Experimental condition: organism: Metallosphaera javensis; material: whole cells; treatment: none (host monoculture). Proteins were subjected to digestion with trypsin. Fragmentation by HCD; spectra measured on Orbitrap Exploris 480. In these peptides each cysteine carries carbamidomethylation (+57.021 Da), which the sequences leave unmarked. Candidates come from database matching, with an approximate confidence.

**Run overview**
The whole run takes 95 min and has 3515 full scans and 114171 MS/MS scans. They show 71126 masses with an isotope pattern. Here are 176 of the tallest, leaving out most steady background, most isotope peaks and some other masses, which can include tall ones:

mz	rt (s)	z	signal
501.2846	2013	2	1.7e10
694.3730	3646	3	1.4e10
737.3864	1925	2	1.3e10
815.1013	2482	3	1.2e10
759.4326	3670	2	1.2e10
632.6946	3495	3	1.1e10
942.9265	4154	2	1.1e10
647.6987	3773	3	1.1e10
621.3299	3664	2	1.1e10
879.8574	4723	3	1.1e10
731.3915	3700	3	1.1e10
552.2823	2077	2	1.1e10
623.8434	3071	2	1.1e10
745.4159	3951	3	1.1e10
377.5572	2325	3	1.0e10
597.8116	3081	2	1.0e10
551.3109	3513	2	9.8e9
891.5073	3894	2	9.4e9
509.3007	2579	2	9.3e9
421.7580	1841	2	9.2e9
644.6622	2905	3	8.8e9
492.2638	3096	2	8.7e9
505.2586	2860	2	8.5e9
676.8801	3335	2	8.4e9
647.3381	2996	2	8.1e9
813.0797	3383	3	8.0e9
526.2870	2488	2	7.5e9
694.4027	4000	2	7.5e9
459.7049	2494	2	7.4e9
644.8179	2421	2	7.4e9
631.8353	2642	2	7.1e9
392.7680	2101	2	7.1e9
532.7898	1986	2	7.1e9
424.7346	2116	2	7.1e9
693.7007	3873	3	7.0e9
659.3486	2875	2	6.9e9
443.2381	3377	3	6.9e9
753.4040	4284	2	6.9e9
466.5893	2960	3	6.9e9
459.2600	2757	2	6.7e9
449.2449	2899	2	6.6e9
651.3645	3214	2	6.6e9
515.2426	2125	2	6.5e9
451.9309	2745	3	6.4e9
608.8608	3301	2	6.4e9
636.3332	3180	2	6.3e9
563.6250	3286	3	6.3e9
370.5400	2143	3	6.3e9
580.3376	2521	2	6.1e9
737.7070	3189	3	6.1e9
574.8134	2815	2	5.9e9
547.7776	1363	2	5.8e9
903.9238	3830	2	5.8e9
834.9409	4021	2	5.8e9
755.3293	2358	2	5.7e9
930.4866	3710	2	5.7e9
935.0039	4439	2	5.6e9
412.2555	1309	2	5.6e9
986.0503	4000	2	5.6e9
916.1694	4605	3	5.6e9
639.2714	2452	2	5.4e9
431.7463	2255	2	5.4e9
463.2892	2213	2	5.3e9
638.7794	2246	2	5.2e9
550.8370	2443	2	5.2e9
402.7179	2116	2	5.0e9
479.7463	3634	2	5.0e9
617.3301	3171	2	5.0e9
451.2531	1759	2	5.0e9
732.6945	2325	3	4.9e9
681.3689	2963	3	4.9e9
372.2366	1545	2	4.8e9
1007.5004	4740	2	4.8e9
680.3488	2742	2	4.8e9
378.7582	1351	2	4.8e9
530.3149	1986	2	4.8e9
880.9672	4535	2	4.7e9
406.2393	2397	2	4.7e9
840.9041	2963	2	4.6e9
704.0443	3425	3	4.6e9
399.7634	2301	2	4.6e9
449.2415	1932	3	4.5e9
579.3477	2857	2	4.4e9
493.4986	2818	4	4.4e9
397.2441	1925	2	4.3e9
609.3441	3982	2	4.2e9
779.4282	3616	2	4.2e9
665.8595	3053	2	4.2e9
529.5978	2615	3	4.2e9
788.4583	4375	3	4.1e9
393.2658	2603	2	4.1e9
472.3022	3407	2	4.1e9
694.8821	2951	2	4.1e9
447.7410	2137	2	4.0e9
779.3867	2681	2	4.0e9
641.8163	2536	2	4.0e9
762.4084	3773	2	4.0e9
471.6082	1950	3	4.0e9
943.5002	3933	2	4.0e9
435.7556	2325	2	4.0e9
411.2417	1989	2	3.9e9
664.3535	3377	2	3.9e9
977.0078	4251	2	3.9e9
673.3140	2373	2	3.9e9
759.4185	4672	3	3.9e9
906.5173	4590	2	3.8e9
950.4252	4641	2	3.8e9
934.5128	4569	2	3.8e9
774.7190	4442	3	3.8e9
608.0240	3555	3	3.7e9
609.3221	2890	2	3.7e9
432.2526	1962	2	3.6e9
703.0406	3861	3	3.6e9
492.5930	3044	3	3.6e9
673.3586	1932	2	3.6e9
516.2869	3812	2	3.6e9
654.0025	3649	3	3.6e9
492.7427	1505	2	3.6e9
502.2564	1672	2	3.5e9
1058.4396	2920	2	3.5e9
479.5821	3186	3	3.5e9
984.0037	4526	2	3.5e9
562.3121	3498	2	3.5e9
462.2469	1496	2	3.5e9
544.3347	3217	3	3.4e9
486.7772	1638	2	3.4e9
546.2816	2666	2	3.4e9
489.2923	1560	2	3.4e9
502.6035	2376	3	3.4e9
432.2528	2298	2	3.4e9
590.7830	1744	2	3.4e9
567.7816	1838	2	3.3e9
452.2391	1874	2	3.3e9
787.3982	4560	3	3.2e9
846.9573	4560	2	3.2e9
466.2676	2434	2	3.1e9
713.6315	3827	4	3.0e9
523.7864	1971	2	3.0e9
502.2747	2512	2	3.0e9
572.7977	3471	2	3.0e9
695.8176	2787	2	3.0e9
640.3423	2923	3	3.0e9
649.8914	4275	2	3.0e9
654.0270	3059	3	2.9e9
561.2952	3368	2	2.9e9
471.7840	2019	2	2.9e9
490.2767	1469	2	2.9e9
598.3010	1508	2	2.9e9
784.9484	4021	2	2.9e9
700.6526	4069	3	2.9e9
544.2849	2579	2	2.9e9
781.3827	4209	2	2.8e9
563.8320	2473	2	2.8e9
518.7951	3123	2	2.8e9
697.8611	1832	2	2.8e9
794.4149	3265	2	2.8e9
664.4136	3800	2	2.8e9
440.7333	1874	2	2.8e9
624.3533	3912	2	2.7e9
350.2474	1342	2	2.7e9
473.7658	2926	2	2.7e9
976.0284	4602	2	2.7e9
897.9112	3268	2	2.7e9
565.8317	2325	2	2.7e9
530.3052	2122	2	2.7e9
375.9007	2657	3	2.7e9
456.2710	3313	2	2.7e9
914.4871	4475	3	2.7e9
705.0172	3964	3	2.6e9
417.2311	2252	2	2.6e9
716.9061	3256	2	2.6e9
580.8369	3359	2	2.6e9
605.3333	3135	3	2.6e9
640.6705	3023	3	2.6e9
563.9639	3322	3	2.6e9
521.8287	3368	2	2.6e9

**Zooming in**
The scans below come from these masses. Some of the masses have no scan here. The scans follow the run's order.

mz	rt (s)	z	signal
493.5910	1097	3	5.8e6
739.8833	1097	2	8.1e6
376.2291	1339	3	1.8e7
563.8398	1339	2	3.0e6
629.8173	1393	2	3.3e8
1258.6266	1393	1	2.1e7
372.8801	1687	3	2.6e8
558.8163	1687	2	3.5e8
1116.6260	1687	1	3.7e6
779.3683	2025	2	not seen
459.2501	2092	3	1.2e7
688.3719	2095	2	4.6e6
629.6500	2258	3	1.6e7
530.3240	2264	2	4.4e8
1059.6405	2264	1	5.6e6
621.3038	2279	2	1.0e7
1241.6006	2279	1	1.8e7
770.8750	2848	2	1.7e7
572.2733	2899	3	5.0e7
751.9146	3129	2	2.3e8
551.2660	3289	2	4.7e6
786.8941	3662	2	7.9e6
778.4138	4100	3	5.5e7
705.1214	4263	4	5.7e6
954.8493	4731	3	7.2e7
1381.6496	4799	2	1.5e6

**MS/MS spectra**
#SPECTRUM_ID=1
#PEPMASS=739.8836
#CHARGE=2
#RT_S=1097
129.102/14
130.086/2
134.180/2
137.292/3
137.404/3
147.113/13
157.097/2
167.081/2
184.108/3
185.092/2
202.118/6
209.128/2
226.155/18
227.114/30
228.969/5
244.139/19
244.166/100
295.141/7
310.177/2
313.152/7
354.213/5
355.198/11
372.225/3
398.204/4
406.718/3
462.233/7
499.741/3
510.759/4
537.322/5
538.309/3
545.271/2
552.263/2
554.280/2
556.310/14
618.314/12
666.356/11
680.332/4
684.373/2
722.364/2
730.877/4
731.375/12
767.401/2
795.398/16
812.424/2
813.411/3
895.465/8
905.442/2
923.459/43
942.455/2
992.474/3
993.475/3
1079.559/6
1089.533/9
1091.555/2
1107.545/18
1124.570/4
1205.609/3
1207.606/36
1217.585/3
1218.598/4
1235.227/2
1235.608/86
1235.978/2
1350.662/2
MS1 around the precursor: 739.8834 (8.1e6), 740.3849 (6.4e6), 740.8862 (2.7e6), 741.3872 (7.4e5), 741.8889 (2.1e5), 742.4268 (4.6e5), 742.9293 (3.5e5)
Marked peaks: y1 +K at 147.113 | y2 +P at 244.166 | y3 +Q at 372.225 | y5 +PS at 556.310 | y6 +Q at 684.373 | y7 +E at 813.411 | y8 +E at 942.455 | b2 +SR at 244.139 | b5 +PPV at 537.322 | b6 +E at 666.356 | b7 +E at 795.398 | b7^2 at 398.204 | b8 +Q at 923.459 | b8^2 at 462.233 | b9^2 +P at 510.759 | b10 +S at 1107.545 | b10^2 at 554.280 | b11 +Q at 1235.608 | b11^2 at 618.314 | y1-H2O at 129.102 | y1-NH3 at 130.086 | y2-H2O at 226.155 | y3-H2O at 354.213 | y3-NH3 at 355.198 | b2-NH3 at 227.114 | b8-H2O at 905.442 | b10-H2O at 1089.533 | b10-H2O^2 at 545.271 | b11-H2O at 1217.585 | a7 at 767.401 | a8 at 895.465 | a11 at 1207.606 | prec-H2O^2 at 730.877 | prec-NH3^2 at 731.375 | internal-PS-CO at 157.097 | internal-PS-H2O at 167.081 | internal-PS at 185.092 | internal-QPS-H2O at 295.141 | internal-QPS at 313.152
Candidate: SRPPVEEQPSQPK
Confidence: 99%
Could also be: none close

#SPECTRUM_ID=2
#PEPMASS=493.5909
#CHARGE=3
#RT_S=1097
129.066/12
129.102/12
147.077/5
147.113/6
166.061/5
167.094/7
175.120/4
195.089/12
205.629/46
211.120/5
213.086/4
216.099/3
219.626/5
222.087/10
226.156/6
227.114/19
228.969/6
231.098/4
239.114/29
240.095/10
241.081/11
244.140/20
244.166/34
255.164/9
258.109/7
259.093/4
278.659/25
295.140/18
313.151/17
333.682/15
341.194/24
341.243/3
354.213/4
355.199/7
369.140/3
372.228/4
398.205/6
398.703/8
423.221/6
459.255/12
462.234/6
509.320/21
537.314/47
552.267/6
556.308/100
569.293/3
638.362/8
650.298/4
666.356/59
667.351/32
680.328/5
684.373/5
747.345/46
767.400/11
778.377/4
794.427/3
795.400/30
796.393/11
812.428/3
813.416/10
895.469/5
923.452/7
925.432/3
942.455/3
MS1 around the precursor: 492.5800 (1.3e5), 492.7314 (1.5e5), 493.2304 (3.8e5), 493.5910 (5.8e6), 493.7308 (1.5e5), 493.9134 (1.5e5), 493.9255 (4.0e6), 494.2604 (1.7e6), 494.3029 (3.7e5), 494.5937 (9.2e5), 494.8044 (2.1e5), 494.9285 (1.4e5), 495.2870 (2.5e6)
The same neutral mass as scan 1, at another charge and at about the same time. The peaks in common include that scan's b8^2, y1, y2, y3, y5, y6, y7 and y8.
Marked peaks: y1 +K at 147.113 | y2 +P at 244.166 | y3 +Q at 372.228 | y4 +S at 459.255 | y5 +P at 556.308 | y5^2 at 278.659 | y6 +Q at 684.373 | y7 +E at 813.416 | y8 +E at 942.455 | b2 +SR at 244.140 | b3 +P at 341.194 | b4^2 +P at 219.626 | b5 +V at 537.314 | b6 +E at 666.356 | b6^2 at 333.682 | b7 +E at 795.400 | b7^2 at 398.205 | b8 +Q at 923.452 | b8^2 at 462.234 | y1-H2O at 129.102 | y2-H2O at 226.156 | y3-H2O at 354.213 | y3-NH3 at 355.199 | y6-NH3 at 667.351 | y7-NH3 at 796.393 | y7-NH3^2 at 398.703 | y8-NH3 at 925.432 | b2-NH3 at 227.114 | b7-NH3 at 778.377 | a5 at 509.320 | a6 at 638.362 | a7 at 767.400 | a8 at 895.469 | internal-SQ at 216.099 | internal-EE-CO at 231.098 | internal-EE-H2O at 241.081 | internal-EQ at 258.109 | internal-EE at 259.093 | internal-QPS-H2O at 295.140 | internal-QPS at 313.151 | internal-PPVE at 423.221 | internal-PPVEE at 552.267 | internal-PPVEEQ at 680.328
Candidate: SRPPVEEQPSQPK
Confidence: 99%
Could also be: none close

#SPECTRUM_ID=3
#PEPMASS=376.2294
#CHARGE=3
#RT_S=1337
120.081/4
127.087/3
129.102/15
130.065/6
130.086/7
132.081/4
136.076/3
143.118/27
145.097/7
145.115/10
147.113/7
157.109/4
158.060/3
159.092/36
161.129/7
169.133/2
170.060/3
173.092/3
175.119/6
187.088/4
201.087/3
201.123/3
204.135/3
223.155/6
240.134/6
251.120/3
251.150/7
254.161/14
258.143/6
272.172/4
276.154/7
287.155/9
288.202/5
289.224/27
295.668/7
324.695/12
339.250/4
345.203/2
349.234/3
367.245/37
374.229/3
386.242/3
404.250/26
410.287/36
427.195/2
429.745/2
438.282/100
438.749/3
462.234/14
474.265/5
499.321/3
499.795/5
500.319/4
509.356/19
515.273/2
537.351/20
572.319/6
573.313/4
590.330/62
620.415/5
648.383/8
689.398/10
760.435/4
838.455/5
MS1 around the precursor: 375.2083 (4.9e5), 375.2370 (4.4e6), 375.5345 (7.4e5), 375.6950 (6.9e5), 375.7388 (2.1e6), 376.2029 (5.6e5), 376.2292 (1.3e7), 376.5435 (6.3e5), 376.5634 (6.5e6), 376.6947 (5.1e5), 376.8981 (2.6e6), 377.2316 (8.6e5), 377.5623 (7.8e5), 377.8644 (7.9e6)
Marked peaks: y1 +K at 147.113 | y5 at 689.398 | y5^2 at 345.203 | y6 +A at 760.435 | b2 +RP at 254.161 | b3 +L at 367.245 | b4 +A at 438.282 | y1-H2O at 129.102 | y1-NH3 at 130.086 | b3-H2O at 349.234 | b3-H2O^2 at 175.119 | a3 at 339.250 | a4 at 410.287 | imm W at 159.092
Candidate: RPLAIWDKK
Confidence: 50%
Could also be: none close

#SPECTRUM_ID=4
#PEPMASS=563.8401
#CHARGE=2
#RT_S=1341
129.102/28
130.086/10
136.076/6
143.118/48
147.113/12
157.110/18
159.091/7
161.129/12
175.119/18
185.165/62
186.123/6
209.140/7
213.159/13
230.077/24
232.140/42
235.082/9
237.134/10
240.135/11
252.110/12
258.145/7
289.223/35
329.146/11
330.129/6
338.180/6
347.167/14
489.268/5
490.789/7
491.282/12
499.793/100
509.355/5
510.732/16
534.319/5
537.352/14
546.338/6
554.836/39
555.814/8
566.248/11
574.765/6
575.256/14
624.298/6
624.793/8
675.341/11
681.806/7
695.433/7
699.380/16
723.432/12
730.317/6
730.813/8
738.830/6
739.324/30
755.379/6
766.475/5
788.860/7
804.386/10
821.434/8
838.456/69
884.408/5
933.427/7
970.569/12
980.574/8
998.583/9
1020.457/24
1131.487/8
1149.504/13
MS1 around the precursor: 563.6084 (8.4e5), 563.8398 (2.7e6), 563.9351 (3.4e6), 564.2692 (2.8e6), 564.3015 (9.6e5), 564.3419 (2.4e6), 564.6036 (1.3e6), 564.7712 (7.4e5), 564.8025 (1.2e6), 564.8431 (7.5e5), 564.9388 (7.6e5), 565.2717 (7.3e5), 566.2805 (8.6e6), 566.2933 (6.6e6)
Marked peaks: -
Candidate: no reliable match

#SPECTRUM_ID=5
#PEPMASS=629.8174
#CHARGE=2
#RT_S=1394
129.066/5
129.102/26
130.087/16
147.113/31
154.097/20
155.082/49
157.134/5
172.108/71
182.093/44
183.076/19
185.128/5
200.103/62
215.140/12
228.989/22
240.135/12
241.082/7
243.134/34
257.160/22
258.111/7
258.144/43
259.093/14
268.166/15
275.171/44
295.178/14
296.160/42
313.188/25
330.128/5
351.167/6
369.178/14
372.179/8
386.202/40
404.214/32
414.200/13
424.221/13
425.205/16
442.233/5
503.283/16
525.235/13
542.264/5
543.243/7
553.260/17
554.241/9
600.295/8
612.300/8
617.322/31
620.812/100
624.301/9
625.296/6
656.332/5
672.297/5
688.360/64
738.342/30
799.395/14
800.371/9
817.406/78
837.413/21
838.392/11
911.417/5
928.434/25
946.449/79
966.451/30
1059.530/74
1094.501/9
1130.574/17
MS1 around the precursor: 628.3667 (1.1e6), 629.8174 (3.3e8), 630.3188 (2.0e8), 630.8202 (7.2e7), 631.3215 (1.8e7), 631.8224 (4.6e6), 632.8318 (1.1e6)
Marked peaks: y1 +K at 147.113 | y2 +Q at 275.171 | y3 +E at 404.214 | y4 +V at 503.283 | y5 +N at 617.322 | y6 +A at 688.360 | y7 +E at 817.406 | y8 +E at 946.449 | y9 +L at 1059.530 | y10 +A at 1130.574 | b2 +QA at 200.103 | b3 +L at 313.188 | b4 +E at 442.233 | y1-H2O at 129.102 | y1-NH3 at 130.087 | y2-H2O at 257.160 | y2-NH3 at 258.144 | y3-H2O at 386.202 | y5-NH3 at 600.295 | y7-H2O at 799.395 | y7-NH3 at 800.371 | y8-H2O at 928.434 | b2-H2O at 182.093 | b2-NH3 at 183.076 | b3-H2O at 295.178 | b3-NH3 at 296.160 | b4-H2O at 424.221 | b4-NH3 at 425.205 | b5-H2O at 553.260 | b5-NH3 at 554.241 | b6-H2O at 624.301 | b7-H2O at 738.342 | b8-H2O at 837.413 | b8-NH3 at 838.392 | b9-H2O at 966.451 | b10-H2O at 1094.501 | a2 at 172.108 | prec-H2O^2 at 620.812 | internal-AL-CO at 157.134 | internal-AL at 185.128 | internal-LE-CO at 215.140 | internal-EE-H2O at 241.082 | internal-LE at 243.134 | internal-EQ at 258.111 | internal-EE at 259.093 | internal-EEA at 330.128 | internal-LEE at 372.179 | internal-EANV at 414.200
Candidate: QALEEANVEQK
Confidence: 99%
Could also be: none close

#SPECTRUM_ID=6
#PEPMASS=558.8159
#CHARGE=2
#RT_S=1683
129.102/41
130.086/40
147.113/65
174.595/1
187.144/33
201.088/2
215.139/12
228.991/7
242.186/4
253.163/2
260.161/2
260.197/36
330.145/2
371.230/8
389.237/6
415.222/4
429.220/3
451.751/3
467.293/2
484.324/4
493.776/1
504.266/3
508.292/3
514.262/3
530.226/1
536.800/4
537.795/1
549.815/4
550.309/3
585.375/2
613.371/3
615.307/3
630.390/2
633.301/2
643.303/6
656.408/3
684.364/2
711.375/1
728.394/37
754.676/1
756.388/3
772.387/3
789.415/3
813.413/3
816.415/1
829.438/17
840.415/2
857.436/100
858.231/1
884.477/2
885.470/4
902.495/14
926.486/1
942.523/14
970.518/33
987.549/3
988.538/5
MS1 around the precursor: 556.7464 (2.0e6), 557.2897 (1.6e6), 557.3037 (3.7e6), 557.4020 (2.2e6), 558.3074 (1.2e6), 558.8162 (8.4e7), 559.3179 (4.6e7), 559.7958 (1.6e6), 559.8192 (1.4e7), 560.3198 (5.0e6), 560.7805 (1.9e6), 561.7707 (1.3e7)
Marked peaks: y1 +K at 147.113 | y2 +L at 260.197 | y3 +E at 389.237 | y4 +D at 504.266 | y6 +RE at 789.415 | y7 +L at 902.495 | y7^2 at 451.751 | y8^2 +L at 508.292 | b2 +TL at 215.139 | b4 +LR at 484.324 | b5 +E at 613.371 | b6 +D at 728.394 | b7 +E at 857.436 | b7^2 at 429.220 | b8 +L at 970.518 | y1-H2O at 129.102 | y1-NH3 at 130.086 | y2-H2O at 242.186 | y3-H2O at 371.230 | y6-NH3 at 772.387 | y7-H2O at 884.477 | y7-NH3 at 885.470 | b4-NH3 at 467.293 | b7-NH3 at 840.415 | a2 at 187.144 | a5 at 585.375 | a7 at 829.438 | a8 at 942.523 | prec-H2O^2 at 549.815 | internal-LRED at 514.262
Candidate: TLLREDELK
Confidence: 99%
Could also be: none close

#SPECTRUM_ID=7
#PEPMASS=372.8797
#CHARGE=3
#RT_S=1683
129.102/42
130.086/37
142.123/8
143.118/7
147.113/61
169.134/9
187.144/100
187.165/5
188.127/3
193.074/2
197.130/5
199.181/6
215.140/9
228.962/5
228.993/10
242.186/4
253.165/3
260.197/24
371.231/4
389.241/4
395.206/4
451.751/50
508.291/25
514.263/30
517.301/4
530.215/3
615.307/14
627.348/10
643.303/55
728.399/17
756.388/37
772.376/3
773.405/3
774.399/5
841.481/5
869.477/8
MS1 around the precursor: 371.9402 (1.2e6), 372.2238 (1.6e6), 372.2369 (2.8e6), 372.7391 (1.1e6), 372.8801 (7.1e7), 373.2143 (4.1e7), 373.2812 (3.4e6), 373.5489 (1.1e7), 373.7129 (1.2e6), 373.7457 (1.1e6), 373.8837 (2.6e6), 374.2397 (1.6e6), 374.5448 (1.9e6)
Same neutral mass as scan 6, in a different charge state and at about the same time. Recurring here: that scan's b2, b6, y1, y2, y3, y7^2 and y8^2.
Marked peaks: y1 +K at 147.113 | y2 +L at 260.197 | y3 +E at 389.241 | y6^2 +RED at 395.206 | y7^2 +L at 451.751 | y8^2 +L at 508.291 | b2 +TL at 215.140 | b6 at 728.399 | y1-H2O at 129.102 | y1-NH3 at 130.086 | y2-H2O at 242.186 | y3-H2O at 371.231 | y5-H2O at 615.307 | y6-NH3 at 772.376 | b2-H2O at 197.130 | a2 at 187.144 | internal-LRED at 514.263
Candidate: TLLREDELK
Confidence: 99%
Could also be: none close

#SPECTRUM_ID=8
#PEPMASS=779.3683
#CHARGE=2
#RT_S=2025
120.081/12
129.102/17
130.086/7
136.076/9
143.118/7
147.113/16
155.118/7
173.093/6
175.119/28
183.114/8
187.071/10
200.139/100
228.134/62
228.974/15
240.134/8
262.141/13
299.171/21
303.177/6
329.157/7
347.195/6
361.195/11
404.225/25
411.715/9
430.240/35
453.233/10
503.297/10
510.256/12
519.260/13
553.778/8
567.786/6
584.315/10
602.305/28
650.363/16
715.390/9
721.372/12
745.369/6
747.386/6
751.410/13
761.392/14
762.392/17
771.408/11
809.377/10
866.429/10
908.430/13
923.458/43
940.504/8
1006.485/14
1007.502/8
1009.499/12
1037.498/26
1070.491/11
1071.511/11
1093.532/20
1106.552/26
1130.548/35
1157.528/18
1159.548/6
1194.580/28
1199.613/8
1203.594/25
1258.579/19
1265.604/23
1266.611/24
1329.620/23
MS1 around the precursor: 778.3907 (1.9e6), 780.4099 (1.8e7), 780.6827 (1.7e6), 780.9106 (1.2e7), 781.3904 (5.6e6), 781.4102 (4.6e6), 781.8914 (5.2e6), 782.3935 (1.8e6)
Marked peaks: y1 +R at 175.119 | y2 +Q at 303.177 | y3 +T at 404.225 | y4 +V at 503.297 | y5 +F at 650.363 | y7 +SE at 866.429 | y8 +G at 923.458 | y9 +M[+15.9949] at 1070.491 | y10 +S at 1157.528 | y11 +T at 1258.579 | y12 +A at 1329.620 | b2 +NI at 228.134 | b3 +A at 299.171 | y6-H2O at 761.392 | y10-CH4SO at 1093.532 | y11-CH4SO at 1194.580 | y12-CH4SO at 1265.604 | a2 at 200.139 | internal-AT at 173.093 | imm F at 120.081 | y6-H2O iso1 at 762.392 | y12-CH4SO iso1 at 1266.611
Candidate: NIATSM[+15.9949]GSEFVTQR picked at isotope +1
Confidence: 90%
Could also be: none close

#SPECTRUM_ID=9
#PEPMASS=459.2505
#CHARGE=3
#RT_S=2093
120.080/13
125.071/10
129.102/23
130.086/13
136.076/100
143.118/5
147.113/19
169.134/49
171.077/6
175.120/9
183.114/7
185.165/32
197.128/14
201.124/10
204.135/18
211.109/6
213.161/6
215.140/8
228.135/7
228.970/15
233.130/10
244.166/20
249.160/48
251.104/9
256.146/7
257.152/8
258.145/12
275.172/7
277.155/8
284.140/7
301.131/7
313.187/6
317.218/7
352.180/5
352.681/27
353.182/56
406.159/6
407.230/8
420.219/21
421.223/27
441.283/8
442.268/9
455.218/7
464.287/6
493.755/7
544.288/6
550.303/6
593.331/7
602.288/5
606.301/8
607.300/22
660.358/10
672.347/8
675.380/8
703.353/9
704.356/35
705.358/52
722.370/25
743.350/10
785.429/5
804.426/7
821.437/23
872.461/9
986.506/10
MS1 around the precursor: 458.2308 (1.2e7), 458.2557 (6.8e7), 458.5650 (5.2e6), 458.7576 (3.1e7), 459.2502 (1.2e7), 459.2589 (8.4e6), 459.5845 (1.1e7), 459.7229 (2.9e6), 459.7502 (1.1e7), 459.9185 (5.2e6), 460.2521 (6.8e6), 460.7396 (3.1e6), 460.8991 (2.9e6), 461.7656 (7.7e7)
Marked peaks: y1 +K at 147.113 | y2 +P at 244.166 | y3 +Y at 407.230 | y4 +H at 544.288 | y5 +Q at 672.347 | y6 +L at 785.429 | y7 +S at 872.461 | y8 +N at 986.506 | y8^2 at 493.755 | y9^2 +L at 550.303 | b2 +LY at 277.155 | y1-H2O at 129.102 | y1-NH3 at 130.086 | a2 at 249.160 | imm Y at 136.076
Candidate: LYLNSLQHYPK
Confidence: 99%
Could also be: none close

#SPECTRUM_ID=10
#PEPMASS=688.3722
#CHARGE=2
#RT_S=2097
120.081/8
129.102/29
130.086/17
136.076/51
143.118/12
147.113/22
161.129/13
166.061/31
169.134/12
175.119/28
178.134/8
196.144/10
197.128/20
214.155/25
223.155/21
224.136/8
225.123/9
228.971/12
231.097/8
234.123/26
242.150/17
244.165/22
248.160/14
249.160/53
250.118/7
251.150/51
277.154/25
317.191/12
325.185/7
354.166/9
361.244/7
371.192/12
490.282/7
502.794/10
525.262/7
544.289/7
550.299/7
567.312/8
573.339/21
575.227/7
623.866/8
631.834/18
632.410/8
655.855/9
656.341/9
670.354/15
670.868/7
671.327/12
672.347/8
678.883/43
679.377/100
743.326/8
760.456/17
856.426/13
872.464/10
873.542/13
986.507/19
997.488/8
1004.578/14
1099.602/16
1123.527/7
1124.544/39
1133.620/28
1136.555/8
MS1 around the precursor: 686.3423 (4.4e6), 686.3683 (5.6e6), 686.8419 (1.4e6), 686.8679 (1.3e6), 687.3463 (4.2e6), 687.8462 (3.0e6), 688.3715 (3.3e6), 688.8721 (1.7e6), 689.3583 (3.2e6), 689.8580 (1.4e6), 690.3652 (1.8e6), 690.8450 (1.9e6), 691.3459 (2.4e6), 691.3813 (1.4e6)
Same neutral mass as scan 9, in a different charge state and at about the same time. Recurring here: scan 9's b2, y1, y2, y4, y5, y7, y8 and y9^2.
Marked peaks: y1 +K at 147.113 | y2 +P at 244.165 | y4 +HY at 544.289 | y5 +Q at 672.347 | y7 +SL at 872.464 | y8 +N at 986.507 | y9^2 +L at 550.299 | y10^2 +Y at 631.834 | b2 +LY at 277.154 | y1-H2O at 129.102 | y1-NH3 at 130.086 | a2 at 249.160 | imm Y at 136.076
Candidate: LYLNSLQHYPK
Confidence: 99%
Could also be: none close

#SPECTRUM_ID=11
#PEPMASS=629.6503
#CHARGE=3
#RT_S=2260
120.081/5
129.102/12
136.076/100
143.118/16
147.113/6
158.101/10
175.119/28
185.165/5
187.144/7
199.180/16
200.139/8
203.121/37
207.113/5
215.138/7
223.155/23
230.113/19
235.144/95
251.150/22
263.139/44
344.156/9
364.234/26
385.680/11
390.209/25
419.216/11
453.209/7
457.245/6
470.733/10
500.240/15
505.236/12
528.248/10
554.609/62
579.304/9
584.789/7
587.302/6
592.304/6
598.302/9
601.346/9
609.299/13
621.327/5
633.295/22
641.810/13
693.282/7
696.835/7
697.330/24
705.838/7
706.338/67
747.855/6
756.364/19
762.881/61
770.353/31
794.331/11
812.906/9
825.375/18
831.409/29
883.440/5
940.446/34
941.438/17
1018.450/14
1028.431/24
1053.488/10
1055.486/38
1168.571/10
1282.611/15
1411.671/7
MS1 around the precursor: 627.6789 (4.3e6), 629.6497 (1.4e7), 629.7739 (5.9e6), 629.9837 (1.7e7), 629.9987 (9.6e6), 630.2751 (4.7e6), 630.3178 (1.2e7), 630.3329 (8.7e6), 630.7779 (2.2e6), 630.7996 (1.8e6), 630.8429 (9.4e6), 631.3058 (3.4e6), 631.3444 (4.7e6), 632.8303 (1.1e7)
Marked peaks: y1 +R at 175.119 | y4 +AGS at 390.209 | y5 +D at 505.236 | y6 +Q at 633.295 | y7 +H at 770.353 | y7^2 at 385.680 | y8 +L at 883.440 | y9^2 +G at 470.733 | y10 +D at 1055.486 | y10^2 at 528.248 | y11 +I at 1168.571 | y11^2 at 584.789 | y12 +N at 1282.611 | y12^2 at 641.810 | y13^2 +Q at 705.838 | y14^2 +T at 756.364 | y15^2 +I at 812.906 | b2 +YV at 263.139 | y13-H2O^2 at 696.835 | y13-NH3^2 at 697.330 | y14-NH3^2 at 747.855 | a2 at 235.144 | internal-IT-CO at 187.144 | internal-IT at 215.138 | internal-LH-CO at 223.155 | internal-TQ at 230.113 | internal-LH at 251.150 | internal-TQN at 344.156 | imm Y at 136.076
Candidate: YVITQNIDGLHQDAGSR
Confidence: 99%
Could also be: none close

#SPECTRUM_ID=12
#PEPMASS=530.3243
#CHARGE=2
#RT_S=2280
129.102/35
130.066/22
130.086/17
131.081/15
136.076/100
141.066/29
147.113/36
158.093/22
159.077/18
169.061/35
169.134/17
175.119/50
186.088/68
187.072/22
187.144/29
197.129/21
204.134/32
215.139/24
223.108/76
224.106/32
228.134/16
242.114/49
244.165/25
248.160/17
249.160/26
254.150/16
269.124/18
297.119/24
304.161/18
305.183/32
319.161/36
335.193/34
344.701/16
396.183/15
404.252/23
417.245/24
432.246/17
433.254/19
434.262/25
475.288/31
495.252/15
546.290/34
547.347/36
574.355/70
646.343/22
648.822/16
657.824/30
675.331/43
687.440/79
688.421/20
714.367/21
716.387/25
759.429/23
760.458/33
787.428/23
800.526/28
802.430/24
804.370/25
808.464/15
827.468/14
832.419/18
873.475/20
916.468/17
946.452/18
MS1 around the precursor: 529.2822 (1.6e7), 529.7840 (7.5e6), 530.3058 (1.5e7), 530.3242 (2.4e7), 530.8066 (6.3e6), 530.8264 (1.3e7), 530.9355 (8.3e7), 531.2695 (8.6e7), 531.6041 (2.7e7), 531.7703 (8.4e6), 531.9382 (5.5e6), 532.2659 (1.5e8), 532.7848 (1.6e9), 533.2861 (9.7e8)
Marked peaks: y1 +K at 147.113 | y2 +T at 248.160 | y3 +G at 305.183 | y4 +V at 404.252 | y5 +A at 475.288 | y6 +V at 574.355 | y7 +I at 687.440 | y8 +L at 800.526 | b2 +AS at 159.077 | y1-H2O at 129.102 | y1-NH3 at 130.086 | b2-H2O at 141.066 | b3-H2O at 242.114 | a2 at 131.081 | internal-AVG at 228.134
Candidate: ASTLIVAVGTK
Confidence: 99%
Could also be: none close
Further peaks fit a co-eluting peptide: EGINVIVSTK/2 at m/z 530.31, with b2 at 187.072 | y3 at 335.193 | y4 at 434.262 | y5 at 547.347 | y7 at 760.458

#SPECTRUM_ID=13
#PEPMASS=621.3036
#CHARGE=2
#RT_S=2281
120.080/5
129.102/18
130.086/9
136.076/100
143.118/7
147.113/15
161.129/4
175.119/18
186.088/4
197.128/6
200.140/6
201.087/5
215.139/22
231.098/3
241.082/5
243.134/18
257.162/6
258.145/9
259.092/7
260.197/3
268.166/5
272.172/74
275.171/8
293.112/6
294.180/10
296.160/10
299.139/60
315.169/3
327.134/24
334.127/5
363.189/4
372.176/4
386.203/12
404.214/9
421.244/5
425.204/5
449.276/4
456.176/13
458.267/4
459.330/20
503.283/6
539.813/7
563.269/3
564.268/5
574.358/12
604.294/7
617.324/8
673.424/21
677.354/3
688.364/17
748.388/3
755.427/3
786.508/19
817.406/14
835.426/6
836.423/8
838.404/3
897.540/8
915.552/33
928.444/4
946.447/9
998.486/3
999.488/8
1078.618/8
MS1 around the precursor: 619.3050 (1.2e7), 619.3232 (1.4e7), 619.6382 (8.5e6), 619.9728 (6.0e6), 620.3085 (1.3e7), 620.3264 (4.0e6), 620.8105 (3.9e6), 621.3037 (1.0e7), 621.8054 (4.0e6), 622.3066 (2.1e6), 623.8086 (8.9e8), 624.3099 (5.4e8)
Compared with scan 5, the neutral mass is about 17.03 Da lighter. The peaks in common include that scan's y1, y2, y3, y4, y5, y6, y7 and y8. Moved by the same mass: scan 5's b3 to 296.160, b4 to 425.204.
Marked peaks: y1 +K at 147.113 | y2 +Q at 275.171 | y3 +E at 404.214 | y4 +V at 503.283 | y5 +N at 617.324 | y6 +A at 688.364 | y7 +E at 817.406 | y8 +E at 946.447 | b3 +[-17.0265]-QAL at 296.160 | b4 +E at 425.204 | b8 at 838.404 | y1-H2O at 129.102 | y1-NH3 at 130.086 | y2-H2O at 257.162 | y2-NH3 at 258.145 | y3-H2O at 386.203 | y8-H2O at 928.444 | a3 at 268.166
Candidate: [-17.0265]-QALEEANVEQK
Confidence: 99%
Could also be: none close

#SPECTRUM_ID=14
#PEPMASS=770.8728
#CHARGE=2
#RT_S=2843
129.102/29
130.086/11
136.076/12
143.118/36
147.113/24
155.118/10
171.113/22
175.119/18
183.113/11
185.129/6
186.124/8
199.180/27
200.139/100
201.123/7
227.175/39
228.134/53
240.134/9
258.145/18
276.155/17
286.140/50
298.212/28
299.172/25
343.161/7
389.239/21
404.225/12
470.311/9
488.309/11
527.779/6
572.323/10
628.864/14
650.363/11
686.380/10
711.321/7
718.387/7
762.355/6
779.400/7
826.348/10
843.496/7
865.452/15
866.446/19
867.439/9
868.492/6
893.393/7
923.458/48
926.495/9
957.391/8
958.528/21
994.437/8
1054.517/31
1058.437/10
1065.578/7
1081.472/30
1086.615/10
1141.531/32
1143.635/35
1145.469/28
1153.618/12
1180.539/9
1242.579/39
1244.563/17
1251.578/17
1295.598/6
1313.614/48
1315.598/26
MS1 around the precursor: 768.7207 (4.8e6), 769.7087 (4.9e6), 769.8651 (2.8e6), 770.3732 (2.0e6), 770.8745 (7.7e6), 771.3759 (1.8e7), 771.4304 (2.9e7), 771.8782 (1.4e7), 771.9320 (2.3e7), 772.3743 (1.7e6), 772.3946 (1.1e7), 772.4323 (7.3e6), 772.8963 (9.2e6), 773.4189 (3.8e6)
Marked peaks: y1 +R at 175.119 | y3 +TQ at 404.225 | y5 +FV at 650.363 | y6 +E at 779.400 | y8 +GS at 923.458 | y10 +SM at 1141.531 | y11 +T at 1242.579 | y12 +A at 1313.614 | b2 +NI at 228.134 | b3 +A at 299.172 | y12-H2O at 1295.598 | a2 at 200.139
Candidate: NIATSMGSEFVTQR
Confidence: 99%
Could also be: none close
Further peaks fit a co-eluting peptide: GLDLGKDNLQVLEK/2 at m/z 771.43, with y1 at 147.113 | b2 at 171.113 | y2 at 276.155 | b3 at 286.140 | y3 at 389.239 | y4 at 488.309 | y7 at 843.496 | b9 at 926.495 | y8 at 958.528 | y9 at 1086.615 | y10 at 1143.635 | b11 at 1153.618

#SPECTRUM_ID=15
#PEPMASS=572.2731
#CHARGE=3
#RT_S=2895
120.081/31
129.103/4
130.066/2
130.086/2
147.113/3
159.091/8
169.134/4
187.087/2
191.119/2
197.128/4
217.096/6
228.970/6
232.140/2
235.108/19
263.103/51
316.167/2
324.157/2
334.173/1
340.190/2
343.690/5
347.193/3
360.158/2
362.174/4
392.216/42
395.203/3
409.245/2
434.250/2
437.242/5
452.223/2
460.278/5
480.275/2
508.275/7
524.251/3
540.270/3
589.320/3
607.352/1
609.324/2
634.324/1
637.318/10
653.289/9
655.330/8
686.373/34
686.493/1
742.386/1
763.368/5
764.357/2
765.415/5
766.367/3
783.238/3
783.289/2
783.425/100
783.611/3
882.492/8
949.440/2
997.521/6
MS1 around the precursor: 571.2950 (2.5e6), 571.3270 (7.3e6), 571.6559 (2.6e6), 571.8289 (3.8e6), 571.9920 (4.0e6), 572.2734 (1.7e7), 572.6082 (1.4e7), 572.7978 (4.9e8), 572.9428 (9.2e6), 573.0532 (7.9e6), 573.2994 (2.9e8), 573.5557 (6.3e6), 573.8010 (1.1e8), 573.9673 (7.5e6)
Marked peaks: y2 +GR at 232.140 | y3 +Y at 395.203 | y4 +E at 524.251 | y5 +E at 653.289 | y6 +I at 766.367 | b6 at 634.324 | b7 +E at 763.368 | b8 +W at 949.440 | imm F at 120.081 | imm W at 159.091
Candidate: SGK[+14.0157]FAEEWIEEYGR
Confidence: 25%
Could also be: SGKFAE[+14.0157]EWIEEYGR (10%)
The peaks do not settle the modification site.

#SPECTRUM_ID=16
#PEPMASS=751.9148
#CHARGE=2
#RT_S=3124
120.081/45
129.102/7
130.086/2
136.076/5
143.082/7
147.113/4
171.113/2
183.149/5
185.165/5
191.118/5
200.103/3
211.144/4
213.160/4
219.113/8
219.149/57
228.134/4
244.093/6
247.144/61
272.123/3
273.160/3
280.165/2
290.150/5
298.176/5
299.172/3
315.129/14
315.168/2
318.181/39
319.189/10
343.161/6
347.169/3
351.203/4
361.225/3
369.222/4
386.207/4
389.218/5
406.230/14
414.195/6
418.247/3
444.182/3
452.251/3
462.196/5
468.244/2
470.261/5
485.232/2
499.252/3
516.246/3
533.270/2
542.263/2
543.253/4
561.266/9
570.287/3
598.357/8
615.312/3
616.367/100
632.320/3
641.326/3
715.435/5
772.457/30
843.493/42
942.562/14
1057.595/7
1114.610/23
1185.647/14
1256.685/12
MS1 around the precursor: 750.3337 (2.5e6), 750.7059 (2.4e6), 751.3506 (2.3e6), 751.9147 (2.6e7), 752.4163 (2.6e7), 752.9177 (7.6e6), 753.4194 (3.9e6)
Marked peaks: y1 +K at 147.113 | y4 +SAT at 406.230 | y6 +PL at 616.367 | y7 +V at 715.435 | y8 +G at 772.457 | y9 +A at 843.493 | y10 +V at 942.562 | y11 +D at 1057.595 | y12 +G at 1114.610 | y13 +A at 1185.647 | y14 +A at 1256.685 | b2 +VF at 247.144 | b3 +A at 318.181 | b4 +A at 389.218 | b6 +GD at 561.266 | y1-H2O at 129.102 | y1-NH3 at 130.086 | y6-H2O at 598.357 | b6-H2O at 543.253 | a2 at 219.149 | a4 at 361.225 | a6 at 533.270 | internal-AA at 143.082 | internal-VA at 171.113 | internal-PL-CO at 183.149 | internal-FA-CO at 191.118 | internal-AAG at 200.103 | internal-PL at 211.144 | internal-FA at 219.113 | internal-VAG at 228.134 | internal-AGD at 244.093 | internal-GDV at 272.123 | internal-PLS-H2O at 280.165 | internal-FAA at 290.150 | internal-PLS at 298.176 | internal-AAGD at 315.129 | internal-AGDV at 343.161 | internal-FAAG at 347.169 | internal-PLSAT at 470.261 | imm F at 120.081
Candidate: VFAAGDVAGVPLSATK
Confidence: 99%
Could also be: none close

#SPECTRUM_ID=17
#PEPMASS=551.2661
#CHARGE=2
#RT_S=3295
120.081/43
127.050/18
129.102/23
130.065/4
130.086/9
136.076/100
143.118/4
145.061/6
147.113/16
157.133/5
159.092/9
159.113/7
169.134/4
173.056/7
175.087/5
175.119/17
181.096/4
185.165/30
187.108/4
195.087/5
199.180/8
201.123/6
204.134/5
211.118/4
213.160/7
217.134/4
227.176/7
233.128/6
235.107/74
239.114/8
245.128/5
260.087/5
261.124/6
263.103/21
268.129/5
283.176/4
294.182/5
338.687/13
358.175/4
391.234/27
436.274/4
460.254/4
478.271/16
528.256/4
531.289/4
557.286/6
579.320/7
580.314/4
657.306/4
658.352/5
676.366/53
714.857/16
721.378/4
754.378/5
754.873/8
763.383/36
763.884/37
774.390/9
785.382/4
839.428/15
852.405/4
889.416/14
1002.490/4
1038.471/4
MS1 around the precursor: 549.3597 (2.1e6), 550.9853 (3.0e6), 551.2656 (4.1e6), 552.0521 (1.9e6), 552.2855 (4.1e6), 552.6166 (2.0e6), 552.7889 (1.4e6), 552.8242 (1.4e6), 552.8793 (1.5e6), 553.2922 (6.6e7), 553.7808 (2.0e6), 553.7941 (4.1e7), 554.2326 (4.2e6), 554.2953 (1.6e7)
Marked peaks: y1 +K at 147.113 | y2 +F at 294.182 | y3 +P at 391.234 | y4 +S at 478.271 | y5 +T at 579.320 | y6 +P at 676.366 | y6^2 at 338.687 | y7 +Y at 839.428 | b2 +DF at 263.103 | y1-H2O at 129.102 | y1-NH3 at 130.086 | y4-H2O at 460.254 | y6-H2O at 658.352 | a2 at 235.107 | internal-PF-CO at 217.134 | internal-YP-CO at 233.128 | internal-PF at 245.128 | internal-YP at 261.124 | imm F at 120.081 | imm Y at 136.076
Candidate: DFYPTSPFK
Confidence: 99%
Could also be: none close

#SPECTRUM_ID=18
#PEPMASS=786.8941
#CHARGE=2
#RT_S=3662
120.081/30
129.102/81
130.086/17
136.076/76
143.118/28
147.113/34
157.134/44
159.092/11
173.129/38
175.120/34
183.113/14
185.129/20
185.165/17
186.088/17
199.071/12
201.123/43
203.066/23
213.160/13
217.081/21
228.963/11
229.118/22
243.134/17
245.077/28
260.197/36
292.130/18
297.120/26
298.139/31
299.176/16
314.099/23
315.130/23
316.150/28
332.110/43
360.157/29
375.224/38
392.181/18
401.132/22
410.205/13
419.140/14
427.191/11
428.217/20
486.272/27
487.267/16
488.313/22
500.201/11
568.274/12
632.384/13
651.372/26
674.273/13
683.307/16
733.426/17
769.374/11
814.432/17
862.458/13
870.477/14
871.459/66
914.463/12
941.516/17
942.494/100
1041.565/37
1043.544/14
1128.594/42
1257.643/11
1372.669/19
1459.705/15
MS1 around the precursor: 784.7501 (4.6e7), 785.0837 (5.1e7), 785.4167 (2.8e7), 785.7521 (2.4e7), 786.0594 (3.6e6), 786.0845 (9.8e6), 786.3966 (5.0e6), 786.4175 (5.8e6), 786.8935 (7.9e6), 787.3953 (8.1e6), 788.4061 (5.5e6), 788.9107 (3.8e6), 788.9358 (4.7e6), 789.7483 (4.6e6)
Marked peaks: y1 +K at 147.113 | y2 +L at 260.197 | y3 +N[+0.9840] at 375.224 | y4 +L at 488.313 | y5 +Y at 651.372 | y6 +Y at 814.432 | y7 +G at 871.459 | y8 +A at 942.494 | y9 +V at 1041.565 | y10 +S at 1128.594 | y11 +E at 1257.643 | y12 +D at 1372.669 | y13 +S at 1459.705 | b2 +LS at 201.123 | b3 +D at 316.150 | y1-H2O at 129.102 | y1-NH3 at 130.086 | b2-H2O at 183.113 | b3-H2O at 298.139 | a2 at 173.129 | internal-ES-H2O at 199.071 | internal-SD at 203.066 | internal-ES at 217.081 | internal-LN[+0.9840] at 229.118 | internal-DE at 245.077 | internal-AGY at 292.130 | internal-SDE-H2O at 314.099 | internal-SDE at 332.110 | internal-YLN[+0.9840] at 392.181 | internal-SDES at 419.140 | imm Y at 136.076
Candidate: LSDESVAGYYLN[+0.9840]LK
Confidence: 99%
Could also be: none close

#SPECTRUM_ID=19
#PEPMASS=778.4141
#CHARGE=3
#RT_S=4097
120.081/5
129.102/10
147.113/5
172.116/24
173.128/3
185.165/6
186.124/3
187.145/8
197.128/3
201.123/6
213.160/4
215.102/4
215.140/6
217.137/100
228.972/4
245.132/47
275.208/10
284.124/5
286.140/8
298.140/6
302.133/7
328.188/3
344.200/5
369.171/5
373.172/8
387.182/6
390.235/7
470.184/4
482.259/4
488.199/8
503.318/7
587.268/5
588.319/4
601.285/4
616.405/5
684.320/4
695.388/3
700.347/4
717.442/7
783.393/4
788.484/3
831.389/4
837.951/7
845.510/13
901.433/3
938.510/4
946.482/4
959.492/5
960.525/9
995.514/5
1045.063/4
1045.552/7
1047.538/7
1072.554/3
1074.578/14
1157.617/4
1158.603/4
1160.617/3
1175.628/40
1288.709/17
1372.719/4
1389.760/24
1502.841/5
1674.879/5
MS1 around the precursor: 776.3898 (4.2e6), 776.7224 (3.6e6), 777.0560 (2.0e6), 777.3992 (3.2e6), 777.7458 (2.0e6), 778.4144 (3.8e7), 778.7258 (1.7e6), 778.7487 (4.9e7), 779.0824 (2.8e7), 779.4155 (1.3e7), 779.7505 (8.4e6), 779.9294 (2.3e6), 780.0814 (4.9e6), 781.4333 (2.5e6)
Marked peaks: -
Candidate: no peptide assigned

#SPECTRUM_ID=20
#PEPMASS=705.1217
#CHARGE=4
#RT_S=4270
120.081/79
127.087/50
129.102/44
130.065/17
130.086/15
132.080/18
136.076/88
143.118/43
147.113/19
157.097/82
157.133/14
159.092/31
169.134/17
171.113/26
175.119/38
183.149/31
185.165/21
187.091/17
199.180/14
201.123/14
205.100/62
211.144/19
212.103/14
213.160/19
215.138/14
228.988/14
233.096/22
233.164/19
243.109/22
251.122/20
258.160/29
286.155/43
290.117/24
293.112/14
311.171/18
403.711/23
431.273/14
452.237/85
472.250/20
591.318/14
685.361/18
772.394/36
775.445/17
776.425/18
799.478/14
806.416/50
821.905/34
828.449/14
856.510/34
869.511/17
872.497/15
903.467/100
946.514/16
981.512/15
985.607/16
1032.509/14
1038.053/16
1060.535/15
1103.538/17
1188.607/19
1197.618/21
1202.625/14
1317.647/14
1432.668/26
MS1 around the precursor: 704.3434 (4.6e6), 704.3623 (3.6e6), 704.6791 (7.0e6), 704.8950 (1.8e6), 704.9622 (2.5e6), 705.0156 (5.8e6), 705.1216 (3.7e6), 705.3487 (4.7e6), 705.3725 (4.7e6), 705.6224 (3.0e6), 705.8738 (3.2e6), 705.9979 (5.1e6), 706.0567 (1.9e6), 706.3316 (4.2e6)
Marked peaks: y1 +R at 175.119 | y3 +QK at 431.273 | y6 +PYD at 806.416 | y6^2 at 403.711 | y7 +P at 903.467 | y7^2 at 452.237 | y8 +E at 1032.509 | y9 +A at 1103.538 | y10 +V at 1202.625 | y11 +D at 1317.647 | b2 +TM at 233.096 | b3 +G at 290.117 | a2 at 205.100 | imm Y at 136.076
Candidate: TMGLNQVIVAITKMDVAEPPYDQKR
Confidence: 90%
Could also be: none close

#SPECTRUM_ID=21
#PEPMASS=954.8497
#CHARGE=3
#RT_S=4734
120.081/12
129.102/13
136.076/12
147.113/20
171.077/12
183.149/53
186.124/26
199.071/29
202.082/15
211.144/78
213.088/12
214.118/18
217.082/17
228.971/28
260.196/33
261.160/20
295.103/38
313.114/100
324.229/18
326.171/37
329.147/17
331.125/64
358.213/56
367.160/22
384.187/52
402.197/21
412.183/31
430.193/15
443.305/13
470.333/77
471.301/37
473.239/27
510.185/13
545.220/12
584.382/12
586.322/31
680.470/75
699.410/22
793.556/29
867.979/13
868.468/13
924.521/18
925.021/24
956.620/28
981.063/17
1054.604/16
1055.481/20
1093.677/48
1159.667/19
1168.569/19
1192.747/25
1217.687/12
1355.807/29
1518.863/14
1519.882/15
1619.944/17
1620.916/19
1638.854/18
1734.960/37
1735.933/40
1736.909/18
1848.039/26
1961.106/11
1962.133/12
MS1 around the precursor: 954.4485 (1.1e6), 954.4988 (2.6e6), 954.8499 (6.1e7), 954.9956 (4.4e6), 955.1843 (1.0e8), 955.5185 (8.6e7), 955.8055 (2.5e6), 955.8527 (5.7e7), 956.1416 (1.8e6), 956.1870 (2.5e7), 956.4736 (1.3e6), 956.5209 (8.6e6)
Marked peaks: y1 +K at 147.113 | y2 +L at 260.196 | y4 +PI at 470.333 | y6 +PL at 680.470 | y7 +L at 793.556 | y8 +Y at 956.620 | y9 +H at 1093.677 | y10 +V at 1192.747 | y11 +Y at 1355.807 | y12 +Y at 1518.863 | y14 +DT at 1734.960 | y14^2 at 867.979 | y15 +I at 1848.039 | y15^2 at 924.521 | y16 +L at 1961.106 | y16^2 at 981.063 | y17^2 +F at 1054.604 | y19^2 +PL at 1159.667 | b2 +ES at 217.082 | b3 +N at 331.125 | b4 +V at 430.193 | b5 +D at 545.220 | y1-H2O at 129.102 | b2-H2O at 199.071 | b3-H2O at 313.114 | b4-H2O at 412.183 | a4 at 402.197 | internal-PL-CO at 183.149 | internal-NV-CO at 186.124 | internal-SN at 202.082 | internal-PL at 211.144 | internal-DP at 213.088 | internal-NV at 214.118 | internal-LF at 261.160 | internal-LPL at 324.229 | internal-DPL at 326.171 | internal-NVD at 329.147 | internal-PLF at 358.213 | internal-DPLF at 473.239 | internal-PLFLI at 584.382 | internal-PLFLID at 699.410 | imm F at 120.081 | imm Y at 136.076 | y15^2 iso1 at 925.021
Candidate: ESNVDPLFLIDTYYVHYLPLPILK
Confidence: 99%
Could also be: none close

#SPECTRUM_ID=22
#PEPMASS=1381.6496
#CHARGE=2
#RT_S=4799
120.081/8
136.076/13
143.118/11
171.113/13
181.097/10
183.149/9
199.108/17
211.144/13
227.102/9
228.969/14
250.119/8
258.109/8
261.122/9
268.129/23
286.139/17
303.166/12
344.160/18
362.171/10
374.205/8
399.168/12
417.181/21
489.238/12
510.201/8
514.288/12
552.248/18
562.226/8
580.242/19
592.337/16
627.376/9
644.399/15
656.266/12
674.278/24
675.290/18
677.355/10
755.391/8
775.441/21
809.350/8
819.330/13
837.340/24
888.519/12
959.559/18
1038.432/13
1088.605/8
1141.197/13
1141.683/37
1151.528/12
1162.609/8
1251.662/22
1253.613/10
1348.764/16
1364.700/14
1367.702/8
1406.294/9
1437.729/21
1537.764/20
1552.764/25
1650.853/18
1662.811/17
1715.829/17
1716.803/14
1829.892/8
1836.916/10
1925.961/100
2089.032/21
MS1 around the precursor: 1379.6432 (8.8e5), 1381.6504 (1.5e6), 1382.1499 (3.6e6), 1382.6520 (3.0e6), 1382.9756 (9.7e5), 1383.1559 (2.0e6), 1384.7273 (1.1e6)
Marked peaks: y6 at 644.399 | y7 +M at 775.441 | y8 +I at 888.519 | y9 +A at 959.559 | y10 +E at 1088.605 | y11 +Y at 1251.662 | y13 +AD at 1437.729 | y14 +D at 1552.764 | y15 +Y at 1715.829 | y17 +PL at 1925.961 | y18 +Y at 2089.032 | b3 +GAE at 258.109 | b7 at 674.278 | b8 +Y at 837.340 | y6-NH3 at 627.376 | b7-H2O at 656.266 | b8-H2O at 819.330 | a8 at 809.350 | internal-PTS-H2O at 268.129 | internal-PTS at 286.139 | internal-YPL at 374.205 | internal-PTSM at 417.181 | internal-PLYD at 489.238 | internal-PTSMY at 580.242 | imm Y at 136.076
Candidate: GAEPTSMYPLYDADYEAIMK[+14.0157]LIGEA
Confidence: 65%
Could also be: GAEPTSMYPLYDADYEAIMKLIGE[+14.0157]A (20%)
The peaks do not settle the modification site.

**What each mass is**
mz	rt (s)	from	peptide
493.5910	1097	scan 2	SRPPVEEQPSQPK
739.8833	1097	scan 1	SRPPVEEQPSQPK
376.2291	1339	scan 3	RPLAIWDKK (only a guess)
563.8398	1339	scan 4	unknown
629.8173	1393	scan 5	QALEEANVEQK
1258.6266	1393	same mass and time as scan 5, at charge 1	QALEEANVEQK
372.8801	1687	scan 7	TLLREDELK
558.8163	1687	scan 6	TLLREDELK
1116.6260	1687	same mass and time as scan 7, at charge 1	TLLREDELK
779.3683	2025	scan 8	NIATSM[+15.9949]GSEFVTQR picked at isotope +1
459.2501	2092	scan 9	LYLNSLQHYPK
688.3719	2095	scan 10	LYLNSLQHYPK
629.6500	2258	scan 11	YVITQNIDGLHQDAGSR
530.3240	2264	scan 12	ASTLIVAVGTK
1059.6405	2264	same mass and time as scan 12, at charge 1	ASTLIVAVGTK
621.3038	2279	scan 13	[-17.0265]-QALEEANVEQK
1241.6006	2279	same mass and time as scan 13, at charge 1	[-17.0265]-QALEEANVEQK
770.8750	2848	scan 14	NIATSMGSEFVTQR
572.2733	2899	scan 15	SGK[+14.0157]FAEEWIEEYGR (only a guess)
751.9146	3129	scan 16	VFAAGDVAGVPLSATK
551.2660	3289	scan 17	DFYPTSPFK
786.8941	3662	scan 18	LSDESVAGYYLN[+0.9840]LK
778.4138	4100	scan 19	unknown
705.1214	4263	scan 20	TMGLNQVIVAITKMDVAEPPYDQKR
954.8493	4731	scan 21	ESNVDPLFLIDTYYVHYLPLPILK
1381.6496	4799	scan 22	GAEPTSMYPLYDADYEAIMK[+14.0157]LIGEA (site uncertain)